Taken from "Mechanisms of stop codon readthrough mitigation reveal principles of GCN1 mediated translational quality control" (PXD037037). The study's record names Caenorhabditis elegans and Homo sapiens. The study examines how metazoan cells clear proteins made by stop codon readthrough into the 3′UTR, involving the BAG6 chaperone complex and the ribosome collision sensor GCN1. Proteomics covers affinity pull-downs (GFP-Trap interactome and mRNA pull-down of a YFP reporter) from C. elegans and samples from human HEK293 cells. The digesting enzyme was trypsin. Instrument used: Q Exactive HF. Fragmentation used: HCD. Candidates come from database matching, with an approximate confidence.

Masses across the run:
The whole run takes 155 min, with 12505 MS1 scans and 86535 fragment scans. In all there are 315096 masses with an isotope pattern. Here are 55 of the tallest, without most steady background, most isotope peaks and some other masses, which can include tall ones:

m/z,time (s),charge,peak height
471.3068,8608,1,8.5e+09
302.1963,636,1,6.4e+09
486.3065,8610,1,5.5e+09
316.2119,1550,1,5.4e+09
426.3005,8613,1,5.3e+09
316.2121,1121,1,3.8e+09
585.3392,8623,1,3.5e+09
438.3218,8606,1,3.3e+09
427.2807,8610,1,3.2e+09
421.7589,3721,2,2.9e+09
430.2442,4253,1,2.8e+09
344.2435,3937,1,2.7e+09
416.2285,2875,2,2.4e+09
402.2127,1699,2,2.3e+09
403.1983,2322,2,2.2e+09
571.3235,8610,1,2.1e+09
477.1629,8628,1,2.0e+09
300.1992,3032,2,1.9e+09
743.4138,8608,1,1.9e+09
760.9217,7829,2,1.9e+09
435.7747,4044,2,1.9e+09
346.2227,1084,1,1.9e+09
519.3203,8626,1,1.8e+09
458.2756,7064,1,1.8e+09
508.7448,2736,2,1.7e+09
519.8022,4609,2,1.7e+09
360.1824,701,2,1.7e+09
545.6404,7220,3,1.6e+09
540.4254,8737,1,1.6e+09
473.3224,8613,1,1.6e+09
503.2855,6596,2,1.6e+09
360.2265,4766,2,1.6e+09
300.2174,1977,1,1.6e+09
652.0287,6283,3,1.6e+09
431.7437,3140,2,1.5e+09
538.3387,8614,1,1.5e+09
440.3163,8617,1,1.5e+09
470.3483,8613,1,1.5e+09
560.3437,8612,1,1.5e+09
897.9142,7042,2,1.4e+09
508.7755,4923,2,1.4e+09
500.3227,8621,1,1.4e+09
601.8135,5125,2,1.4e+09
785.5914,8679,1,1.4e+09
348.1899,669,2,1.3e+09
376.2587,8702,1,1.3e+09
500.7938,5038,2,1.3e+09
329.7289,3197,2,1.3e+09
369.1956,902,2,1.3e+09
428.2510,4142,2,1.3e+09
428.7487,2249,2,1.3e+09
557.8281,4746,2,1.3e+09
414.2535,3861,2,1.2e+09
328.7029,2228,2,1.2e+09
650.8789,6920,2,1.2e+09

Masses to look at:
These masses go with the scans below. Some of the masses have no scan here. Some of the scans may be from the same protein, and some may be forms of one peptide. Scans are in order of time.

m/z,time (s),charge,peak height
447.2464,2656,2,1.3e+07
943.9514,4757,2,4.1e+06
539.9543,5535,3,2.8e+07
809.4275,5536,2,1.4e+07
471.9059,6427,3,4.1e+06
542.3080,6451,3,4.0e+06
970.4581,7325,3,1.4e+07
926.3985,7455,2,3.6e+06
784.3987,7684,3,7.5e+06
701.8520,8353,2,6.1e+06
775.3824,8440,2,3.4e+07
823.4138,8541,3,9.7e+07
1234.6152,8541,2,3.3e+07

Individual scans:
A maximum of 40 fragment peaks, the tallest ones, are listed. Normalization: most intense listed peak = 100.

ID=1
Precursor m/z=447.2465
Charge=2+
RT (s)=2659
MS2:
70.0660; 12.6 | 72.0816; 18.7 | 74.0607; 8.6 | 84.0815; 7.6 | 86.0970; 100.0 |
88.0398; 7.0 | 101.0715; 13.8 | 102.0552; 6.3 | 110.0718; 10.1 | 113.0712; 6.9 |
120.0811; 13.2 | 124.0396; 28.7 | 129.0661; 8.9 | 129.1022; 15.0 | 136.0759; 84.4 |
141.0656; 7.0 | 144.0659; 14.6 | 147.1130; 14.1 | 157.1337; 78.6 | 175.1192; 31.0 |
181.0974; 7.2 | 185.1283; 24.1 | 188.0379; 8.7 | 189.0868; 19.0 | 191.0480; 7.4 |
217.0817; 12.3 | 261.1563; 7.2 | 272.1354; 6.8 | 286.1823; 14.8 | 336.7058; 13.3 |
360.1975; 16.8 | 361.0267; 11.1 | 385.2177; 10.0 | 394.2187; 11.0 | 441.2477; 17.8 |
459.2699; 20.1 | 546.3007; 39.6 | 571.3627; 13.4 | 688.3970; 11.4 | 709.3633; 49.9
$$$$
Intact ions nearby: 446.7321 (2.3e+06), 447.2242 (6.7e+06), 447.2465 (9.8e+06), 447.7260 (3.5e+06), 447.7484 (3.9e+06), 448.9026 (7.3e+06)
What each peak is: y(1) +R 175.1192; y(3) +AN 360.1975; y(4) +V 459.2699; y(5) +S 546.3007; y(6) +Y 709.3633; b(2) +AL 185.1283; y(2)-NH3 272.1354; a(2) 157.1337; Imm-V 72.0816; Imm-L/I 86.0970; Imm-Y 136.0759
Match: ALYSVANR (0.99)
From: Peroxisomal membrane protein PEX14 (prx-14, Q93930)

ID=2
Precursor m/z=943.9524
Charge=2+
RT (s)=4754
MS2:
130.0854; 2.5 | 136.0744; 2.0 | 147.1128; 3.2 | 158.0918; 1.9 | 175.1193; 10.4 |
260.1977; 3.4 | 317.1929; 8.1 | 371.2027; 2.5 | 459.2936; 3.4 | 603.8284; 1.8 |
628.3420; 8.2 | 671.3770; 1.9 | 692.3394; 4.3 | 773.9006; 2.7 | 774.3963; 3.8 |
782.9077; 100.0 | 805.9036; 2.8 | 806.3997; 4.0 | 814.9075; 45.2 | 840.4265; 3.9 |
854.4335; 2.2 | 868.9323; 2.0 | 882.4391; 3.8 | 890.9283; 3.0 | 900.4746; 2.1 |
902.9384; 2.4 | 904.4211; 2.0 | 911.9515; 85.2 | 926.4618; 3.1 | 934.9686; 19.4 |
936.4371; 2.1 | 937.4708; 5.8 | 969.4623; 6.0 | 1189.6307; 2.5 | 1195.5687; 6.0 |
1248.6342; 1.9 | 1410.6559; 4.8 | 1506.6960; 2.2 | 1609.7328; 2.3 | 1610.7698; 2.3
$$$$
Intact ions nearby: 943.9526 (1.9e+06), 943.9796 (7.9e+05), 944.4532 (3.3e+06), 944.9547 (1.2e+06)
What each peak is: y(1) +R 175.1193; y(3) +AA 317.1929; y(6) +M(ox)VE 692.3394; y(8) +PD 904.4211; y(15)²⁺ 814.9075; b(11) 1195.5687; y(1)-NH3 158.0918; y(6)-CH4SO 628.3420; y(8)-CH4SO 840.4265; y(15)-CH4SO²⁺ 782.9077; y(15)-H2O²⁺ 805.9036; y(15)-NH3²⁺ 806.3997; parent-CH4SO²⁺ 911.9515
Match: (ac)-TDPSSSPIRPDM(ox)VEAAR (0.75)
From: Peroxisomal membrane protein PEX14 (prx-14, Q93930), if the peptide is right

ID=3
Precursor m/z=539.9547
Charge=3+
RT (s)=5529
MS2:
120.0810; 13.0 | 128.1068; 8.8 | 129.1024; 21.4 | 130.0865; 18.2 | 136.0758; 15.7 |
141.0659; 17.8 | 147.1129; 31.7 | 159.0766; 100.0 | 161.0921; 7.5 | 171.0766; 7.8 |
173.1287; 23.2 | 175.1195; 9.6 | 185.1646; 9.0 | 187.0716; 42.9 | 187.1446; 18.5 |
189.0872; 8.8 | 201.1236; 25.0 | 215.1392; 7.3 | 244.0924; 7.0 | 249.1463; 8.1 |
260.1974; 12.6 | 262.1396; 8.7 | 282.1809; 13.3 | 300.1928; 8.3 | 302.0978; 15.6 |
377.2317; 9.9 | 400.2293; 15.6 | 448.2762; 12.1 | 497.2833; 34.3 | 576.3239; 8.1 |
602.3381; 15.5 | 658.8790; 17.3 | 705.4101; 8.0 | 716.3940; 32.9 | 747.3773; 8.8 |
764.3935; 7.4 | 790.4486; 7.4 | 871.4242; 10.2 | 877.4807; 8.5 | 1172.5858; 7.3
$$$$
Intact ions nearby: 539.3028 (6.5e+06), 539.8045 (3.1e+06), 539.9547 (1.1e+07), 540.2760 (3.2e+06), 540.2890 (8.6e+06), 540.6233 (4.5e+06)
What each peak is: y(1) +K 147.1129; y(2) +I 260.1974; y(4) +ST 448.2762; y(7) +SGI 705.4101; y(11)²⁺ 602.3381; y(12)²⁺ +L 658.8790; y(13)²⁺ +D 716.3940; b(2) +DA 187.0716; b(3) +D 302.0978; y(1)-H2O 129.1024; y(1)-NH3 130.0865; a(2) 159.0766; internal ST-CO 161.0921; internal ST-H2O 171.0766; internal IS-CO 173.1287; internal TI-CO 187.1446; internal ST 189.0872; internal IS 201.1236; internal TI 215.1392
Match: DADLNRVESGISTIK (0.99)
From: Peroxisomal membrane protein PEX14 (prx-14, Q93930)

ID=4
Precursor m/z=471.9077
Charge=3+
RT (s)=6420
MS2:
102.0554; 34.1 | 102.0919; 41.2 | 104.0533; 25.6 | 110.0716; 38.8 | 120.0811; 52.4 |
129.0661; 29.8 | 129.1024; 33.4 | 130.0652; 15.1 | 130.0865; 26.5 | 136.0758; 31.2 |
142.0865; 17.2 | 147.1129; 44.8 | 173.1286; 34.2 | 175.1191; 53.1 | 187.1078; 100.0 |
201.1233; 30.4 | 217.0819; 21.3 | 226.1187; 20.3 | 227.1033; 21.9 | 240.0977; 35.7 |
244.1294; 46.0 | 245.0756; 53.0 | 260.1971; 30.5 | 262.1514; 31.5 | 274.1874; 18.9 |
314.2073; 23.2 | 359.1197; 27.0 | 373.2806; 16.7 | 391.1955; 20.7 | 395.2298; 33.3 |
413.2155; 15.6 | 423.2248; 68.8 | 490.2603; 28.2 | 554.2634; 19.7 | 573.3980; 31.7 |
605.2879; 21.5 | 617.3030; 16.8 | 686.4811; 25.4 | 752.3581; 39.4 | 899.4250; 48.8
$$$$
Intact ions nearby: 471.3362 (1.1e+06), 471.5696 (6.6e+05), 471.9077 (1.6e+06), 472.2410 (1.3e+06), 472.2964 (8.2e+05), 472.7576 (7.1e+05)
What each peak is: y(1) +R 175.1191; y(2) +S 262.1514; y(3) +E 391.1955; y(4) +V 490.2603; y(5) +D 605.2879; y(6) +F 752.3581; y(7) +F 899.4250; b(2) +LS 201.1233; a(2) 173.1286; Imm-E 102.0554; Imm-F 120.0811
Match: LSAGK(cm)FFDVESR (0.70)
From: Calreticulin (crt-1, P27798), if the peptide is right

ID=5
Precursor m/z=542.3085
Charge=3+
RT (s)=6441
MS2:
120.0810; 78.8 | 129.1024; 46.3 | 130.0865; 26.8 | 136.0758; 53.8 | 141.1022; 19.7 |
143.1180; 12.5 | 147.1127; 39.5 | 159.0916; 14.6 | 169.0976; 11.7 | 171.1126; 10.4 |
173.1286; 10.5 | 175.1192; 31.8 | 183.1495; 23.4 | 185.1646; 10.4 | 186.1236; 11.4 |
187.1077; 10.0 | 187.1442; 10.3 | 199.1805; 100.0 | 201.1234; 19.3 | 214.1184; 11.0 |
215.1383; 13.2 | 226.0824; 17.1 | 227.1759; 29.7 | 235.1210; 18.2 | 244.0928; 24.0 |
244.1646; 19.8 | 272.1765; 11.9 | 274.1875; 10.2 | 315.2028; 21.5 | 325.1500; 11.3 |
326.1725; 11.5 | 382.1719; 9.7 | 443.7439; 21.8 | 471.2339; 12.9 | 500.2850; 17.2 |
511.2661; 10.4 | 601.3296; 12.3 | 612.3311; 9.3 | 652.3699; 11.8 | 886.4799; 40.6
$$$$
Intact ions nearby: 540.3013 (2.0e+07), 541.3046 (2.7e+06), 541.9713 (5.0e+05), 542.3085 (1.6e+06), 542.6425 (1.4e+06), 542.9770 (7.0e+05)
What each peak is: y(1) +K 147.1127; y(5) 652.3699; y(7) +PH 886.4799; y(7)²⁺ 443.7439; y(8)²⁺ +I 500.2850; b(2) +LI 227.1759; y(1)-H2O 129.1024; y(1)-NH3 130.0865; a(2) 199.1805; internal IPHY 511.2661; Imm-Y 136.0758
Match: LIENVGIPHYLTQK (0.90)
From: Uncharacterized protein (CELE_F41G4.8, Q95YA4)

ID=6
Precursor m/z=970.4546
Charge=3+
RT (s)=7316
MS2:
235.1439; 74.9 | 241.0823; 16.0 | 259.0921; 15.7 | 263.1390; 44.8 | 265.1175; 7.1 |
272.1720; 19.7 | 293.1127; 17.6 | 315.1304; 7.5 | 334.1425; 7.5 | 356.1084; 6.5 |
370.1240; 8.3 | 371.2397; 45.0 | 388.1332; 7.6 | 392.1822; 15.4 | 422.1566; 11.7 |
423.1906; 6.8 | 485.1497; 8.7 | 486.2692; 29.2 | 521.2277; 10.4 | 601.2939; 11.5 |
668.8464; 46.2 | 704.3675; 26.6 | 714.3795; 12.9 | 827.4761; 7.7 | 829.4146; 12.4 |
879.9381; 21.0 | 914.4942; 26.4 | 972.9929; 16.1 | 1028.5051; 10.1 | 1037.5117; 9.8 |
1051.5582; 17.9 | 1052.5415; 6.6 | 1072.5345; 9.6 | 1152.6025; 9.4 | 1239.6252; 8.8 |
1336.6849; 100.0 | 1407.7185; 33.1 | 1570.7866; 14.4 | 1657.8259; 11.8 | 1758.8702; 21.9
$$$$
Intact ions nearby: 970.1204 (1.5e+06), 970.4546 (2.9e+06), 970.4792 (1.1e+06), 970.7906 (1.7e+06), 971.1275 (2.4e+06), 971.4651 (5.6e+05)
What each peak is: y(2) +PR 272.1720; y(3) +V 371.2397; y(4) +D 486.2692; y(5) +D 601.2939; y(6) +I 714.3795; y(8) +SI 914.4942; y(9) +H 1051.5582; y(10) +T 1152.6025; y(11) +S 1239.6252; y(12) +P 1336.6849; y(12)²⁺ 668.8464; y(13) +A 1407.7185; y(13)²⁺ 704.3675; y(14) +Y 1570.7866; y(15) +S 1657.8259; y(15)²⁺ 829.4146; y(16) +T 1758.8702; y(16)²⁺ 879.9381; y(18)²⁺ +SV 972.9929; y(20)²⁺ +AQ 1072.5345; b(2) +VY 263.1390; b(3) +E 392.1822; b(4) +E 521.2277; y(19)-NH3²⁺ 1028.5051; a(2) 235.1439; internal EE-H2O 241.0823; internal EE 259.0921; internal YE-CO 265.1175; internal YE 293.1127; internal DAQ 315.1304; internal EEE-H2O 370.1240; internal EEE 388.1332; internal YEE 422.1566; internal TSYA 423.1906
Match: VYEEEDAQSVTSYAPSTHSIIDDVPR with an M+1 precursor (0.90) / VYEEEDAQ(deam)SVTSYAPSTHSIIDDVPR (0.05)
From: Mitochondrial scaffolding protein 1 (mics-1, Q22638)

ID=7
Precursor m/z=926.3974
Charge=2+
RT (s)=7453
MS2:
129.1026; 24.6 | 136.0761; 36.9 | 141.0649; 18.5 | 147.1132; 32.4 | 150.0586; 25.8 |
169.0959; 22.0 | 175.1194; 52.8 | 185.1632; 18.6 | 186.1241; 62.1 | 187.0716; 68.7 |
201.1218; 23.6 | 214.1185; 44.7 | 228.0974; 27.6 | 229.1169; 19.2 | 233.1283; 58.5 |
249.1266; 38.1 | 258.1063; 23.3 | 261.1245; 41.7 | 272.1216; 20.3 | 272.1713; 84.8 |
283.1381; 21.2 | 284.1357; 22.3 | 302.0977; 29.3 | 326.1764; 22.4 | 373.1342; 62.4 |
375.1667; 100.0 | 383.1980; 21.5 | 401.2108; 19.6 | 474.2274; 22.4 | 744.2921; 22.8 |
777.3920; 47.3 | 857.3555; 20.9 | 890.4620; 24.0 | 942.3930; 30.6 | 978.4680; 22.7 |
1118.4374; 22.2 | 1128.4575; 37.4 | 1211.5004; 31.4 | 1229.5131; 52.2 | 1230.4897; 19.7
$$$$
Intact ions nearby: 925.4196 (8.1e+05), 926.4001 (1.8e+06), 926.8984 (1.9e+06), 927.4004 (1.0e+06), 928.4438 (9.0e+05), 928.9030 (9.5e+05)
What each peak is: y(1) +M 150.0586; y(2) +V 249.1266; b(2) +AD 187.0716; b(3) +A 258.1063; b(4) +D 373.1342; b(9) 942.3930; b(11) +GE 1128.4575; b(12) +T 1229.5131; b(12)-H2O 1211.5004; internal DAD 302.0977; internal PYN 375.1667; Imm-Y 136.0761
Match: ADADLGDFHGETPYNVM (0.99)
From: Calreticulin (crt-1, P27798)

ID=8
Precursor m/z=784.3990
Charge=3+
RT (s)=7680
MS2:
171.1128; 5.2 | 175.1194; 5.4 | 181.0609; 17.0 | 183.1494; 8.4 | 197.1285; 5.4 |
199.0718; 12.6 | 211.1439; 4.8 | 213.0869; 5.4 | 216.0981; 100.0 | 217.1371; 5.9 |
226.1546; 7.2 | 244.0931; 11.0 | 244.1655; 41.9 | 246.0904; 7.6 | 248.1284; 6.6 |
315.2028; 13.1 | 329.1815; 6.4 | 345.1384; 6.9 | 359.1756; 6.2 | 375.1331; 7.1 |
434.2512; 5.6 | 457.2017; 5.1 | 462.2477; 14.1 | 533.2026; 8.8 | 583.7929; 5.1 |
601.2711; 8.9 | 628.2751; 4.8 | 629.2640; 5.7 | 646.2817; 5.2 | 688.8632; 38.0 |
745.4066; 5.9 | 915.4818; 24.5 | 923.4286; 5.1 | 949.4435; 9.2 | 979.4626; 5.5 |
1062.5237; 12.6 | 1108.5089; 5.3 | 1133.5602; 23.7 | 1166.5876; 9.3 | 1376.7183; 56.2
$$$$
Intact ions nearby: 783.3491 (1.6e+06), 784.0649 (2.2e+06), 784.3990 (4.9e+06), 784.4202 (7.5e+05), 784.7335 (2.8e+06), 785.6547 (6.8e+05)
What each peak is: y(2) +PK 244.1655; y(3) +A 315.2028; y(8) 915.4818; y(11) +GGH 1166.5876; y(11)²⁺ 583.7929; y(13) +PI 1376.7183; y(13)²⁺ 688.8632; y(14)²⁺ +I 745.4066; b(2) +SQ 216.0981; b(3) +I 329.1815; y(2)-H2O 226.1546; b(2)-NH3 199.0718; internal IG 171.1128; internal IP-CO 183.1494; internal IP 211.1439; internal EN 244.0931; internal NM 246.0904; internal TEN 345.1384; internal NMI 359.1756; internal ENM 375.1331; internal PIGGH 462.2477
Match: SQIGTENMIPIGGHPQMMIAPK with an M+1 precursor (0.90)
From: Peroxisomal membrane protein PEX14 (prx-14, Q93930)

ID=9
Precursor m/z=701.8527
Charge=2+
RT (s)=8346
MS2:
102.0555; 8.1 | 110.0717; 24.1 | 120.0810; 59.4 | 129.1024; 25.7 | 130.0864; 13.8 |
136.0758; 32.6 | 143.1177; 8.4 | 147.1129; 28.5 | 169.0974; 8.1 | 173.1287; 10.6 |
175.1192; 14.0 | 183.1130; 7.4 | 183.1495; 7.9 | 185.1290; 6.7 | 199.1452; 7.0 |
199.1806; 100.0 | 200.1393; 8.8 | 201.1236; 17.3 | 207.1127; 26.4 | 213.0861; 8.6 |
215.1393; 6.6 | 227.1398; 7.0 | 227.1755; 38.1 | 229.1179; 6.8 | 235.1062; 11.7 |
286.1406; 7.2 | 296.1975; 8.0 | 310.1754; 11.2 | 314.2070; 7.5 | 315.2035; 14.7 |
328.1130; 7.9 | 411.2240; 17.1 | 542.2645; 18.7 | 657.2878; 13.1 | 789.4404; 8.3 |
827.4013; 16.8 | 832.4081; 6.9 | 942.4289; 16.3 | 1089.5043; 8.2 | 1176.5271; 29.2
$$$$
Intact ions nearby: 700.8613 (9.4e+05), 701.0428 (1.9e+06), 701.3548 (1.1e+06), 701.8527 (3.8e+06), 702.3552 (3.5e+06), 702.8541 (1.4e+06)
What each peak is: y(1) +K 147.1129; y(2) +Y 310.1754; y(3) +T 411.2240; y(4) +M 542.2645; y(5) +D 657.2878; y(7) +GI 827.4013; y(8) +D 942.4289; y(9) +F 1089.5043; y(10) +S 1176.5271; b(2) +IL 227.1755; b(3) +S 314.2070; y(1)-H2O 129.1024; y(1)-NH3 130.0864; b(3)-H2O 296.1975; a(2) 199.1806; internal LS-CO 173.1287; internal LS-H2O 183.1130; internal LS 201.1236; internal SF-CO 207.1127; internal ID 229.1179; internal SF 235.1062; internal DGI 286.1406; Imm-F 120.0810; Imm-Y 136.0758
Match: ILSFDGIDMTYK (0.99)
From: Mitochondrial scaffolding protein 1 (mics-1, Q22638)

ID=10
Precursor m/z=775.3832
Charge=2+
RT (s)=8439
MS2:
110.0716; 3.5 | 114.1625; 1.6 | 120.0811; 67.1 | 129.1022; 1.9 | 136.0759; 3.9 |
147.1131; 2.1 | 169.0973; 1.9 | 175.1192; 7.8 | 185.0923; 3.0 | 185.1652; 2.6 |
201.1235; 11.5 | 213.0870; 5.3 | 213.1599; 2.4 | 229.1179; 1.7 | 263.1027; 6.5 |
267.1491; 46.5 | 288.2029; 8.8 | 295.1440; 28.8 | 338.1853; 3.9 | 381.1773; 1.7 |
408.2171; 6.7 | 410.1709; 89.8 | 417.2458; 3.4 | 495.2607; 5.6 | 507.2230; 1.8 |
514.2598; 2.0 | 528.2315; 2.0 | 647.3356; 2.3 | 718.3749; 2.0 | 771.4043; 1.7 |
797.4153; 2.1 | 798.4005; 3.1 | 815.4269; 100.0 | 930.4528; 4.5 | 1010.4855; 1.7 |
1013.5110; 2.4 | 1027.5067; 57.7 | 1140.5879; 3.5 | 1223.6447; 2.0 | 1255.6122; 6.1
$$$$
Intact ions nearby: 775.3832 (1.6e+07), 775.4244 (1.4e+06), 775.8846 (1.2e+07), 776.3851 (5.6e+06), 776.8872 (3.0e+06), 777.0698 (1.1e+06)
What each peak is: y(1) +R 175.1192; y(2) +I 288.2029; y(3) +E 417.2458; y(5) +TE 647.3356; y(6) +A 718.3749; y(7) +P 815.4269; y(7)²⁺ 408.2171; y(8) +D 930.4528; y(9) +P 1027.5067; y(9)²⁺ 514.2598; y(10) +I 1140.5879; y(11) +D 1255.6122; b(2) +FF 295.1440; b(3) +D 410.1709; y(7)-H2O 797.4153; y(7)-NH3 798.4005; y(9)-NH3 1010.4855; a(2) 267.1491; internal PA 169.0973; internal PD-CO 185.0923; internal DI-CO 201.1235; internal PD 213.0870; internal DI 229.1179; internal FD 263.1027; internal PDPA 381.1773; internal PATEE 528.2315; Imm-F 120.0811
Match: FFDIPDPATEEIR (0.99)
From: Peroxisomal membrane protein PEX14 (prx-14, Q93930)

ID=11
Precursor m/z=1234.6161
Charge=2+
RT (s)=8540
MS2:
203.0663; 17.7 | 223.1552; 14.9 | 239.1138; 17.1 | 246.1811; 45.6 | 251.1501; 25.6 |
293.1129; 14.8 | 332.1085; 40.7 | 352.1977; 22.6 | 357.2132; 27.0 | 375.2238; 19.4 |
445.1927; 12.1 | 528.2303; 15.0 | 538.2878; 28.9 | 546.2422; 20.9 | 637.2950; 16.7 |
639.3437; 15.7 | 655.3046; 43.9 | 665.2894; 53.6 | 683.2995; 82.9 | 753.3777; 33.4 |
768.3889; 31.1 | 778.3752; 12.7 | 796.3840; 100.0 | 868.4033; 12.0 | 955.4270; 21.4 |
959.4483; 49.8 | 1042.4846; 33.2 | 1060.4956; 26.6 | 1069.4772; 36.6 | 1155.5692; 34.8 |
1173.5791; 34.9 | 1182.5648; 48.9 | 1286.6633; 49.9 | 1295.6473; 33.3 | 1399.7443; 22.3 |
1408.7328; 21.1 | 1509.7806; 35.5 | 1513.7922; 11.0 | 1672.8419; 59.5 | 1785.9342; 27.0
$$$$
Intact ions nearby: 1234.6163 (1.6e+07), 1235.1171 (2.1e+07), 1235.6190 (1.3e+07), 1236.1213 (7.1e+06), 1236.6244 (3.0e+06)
What each peak is: y(2) +VK 246.1811; y(3) +E 375.2238; y(4) +Y 538.2878; y(6) +NT 753.3777; y(7) +D 868.4033; y(9) +NS 1069.4772; y(10) +L 1182.5648; y(11) +I 1295.6473; y(12) +L 1408.7328; y(13) +T 1509.7806; y(14) +Y 1672.8419; y(15) +L 1785.9342; b(2) +SD 203.0663; b(3) +E 332.1085; b(4) +L 445.1927; b(5) +T 546.2422; b(6) +H 683.2995; b(7) +L 796.3840; b(8) +Y 959.4483; b(9) +T 1060.4956; b(10) +L 1173.5791; b(11) +I 1286.6633; b(12) +L 1399.7443; b(13) +N 1513.7922; y(3)-H2O 357.2132; b(5)-H2O 528.2303; b(6)-H2O 665.2894; b(7)-H2O 778.3752; b(9)-H2O 1042.4846; b(10)-H2O 1155.5692; a(6) 655.3046; a(7) 768.3889; internal HL-CO 223.1552; internal TH 239.1138; internal HL 251.1501; internal YE 293.1129; internal LTH 352.1977
Match: SDELTHLYTLILNSDNTYEVK (0.99)
From: Calreticulin (crt-1, P27798)

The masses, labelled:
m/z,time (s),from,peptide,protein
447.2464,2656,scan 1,ALYSVANR,prx-14
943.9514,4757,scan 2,(ac)-TDPSSSPIRPDM(ox)VEAAR (uncertain),"prx-14, if the peptide is right"
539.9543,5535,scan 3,DADLNRVESGISTIK,prx-14
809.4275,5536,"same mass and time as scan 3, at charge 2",DADLNRVESGISTIK,prx-14
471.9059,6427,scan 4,LSAGK(cm)FFDVESR (uncertain),"crt-1, if the peptide is right"
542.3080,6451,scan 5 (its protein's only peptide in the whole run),LIENVGIPHYLTQK,Uncharacterized protein (Q95YA4) (rests on one peptide)
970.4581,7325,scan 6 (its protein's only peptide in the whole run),VYEEEDAQSVTSYAPSTHSIIDDVPR with an M+1 precursor,mics-1 (rests on one peptide)
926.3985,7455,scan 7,ADADLGDFHGETPYNVM,crt-1
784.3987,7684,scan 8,SQIGTENMIPIGGHPQMMIAPK with an M+1 precursor,prx-14
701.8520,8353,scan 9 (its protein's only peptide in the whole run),ILSFDGIDMTYK,mics-1 (rests on one peptide)
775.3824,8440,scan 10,FFDIPDPATEEIR,prx-14
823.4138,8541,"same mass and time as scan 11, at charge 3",SDELTHLYTLILNSDNTYEVK,crt-1
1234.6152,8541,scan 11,SDELTHLYTLILNSDNTYEVK,crt-1

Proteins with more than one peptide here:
- Scans 1, 3, 8 and 10: 4 peptides of Peroxisomal membrane protein PEX14 (prx-14, Q93930). These scans cover residues 62-83, 116-128 and 165-187 of its 258 residues. Scan 2 may belong here too.
- Scans 6 and 9: 2 peptides of Mitochondrial scaffolding protein 1 (mics-1, Q22638). These scans cover residues 99-110 and 199-224 of its 269 residues.
- Scans 7 and 11: 2 peptides of Calreticulin (crt-1, P27798). These scans cover residues 111-127 and 160-180 of its 395 residues. Scan 4 may belong here too.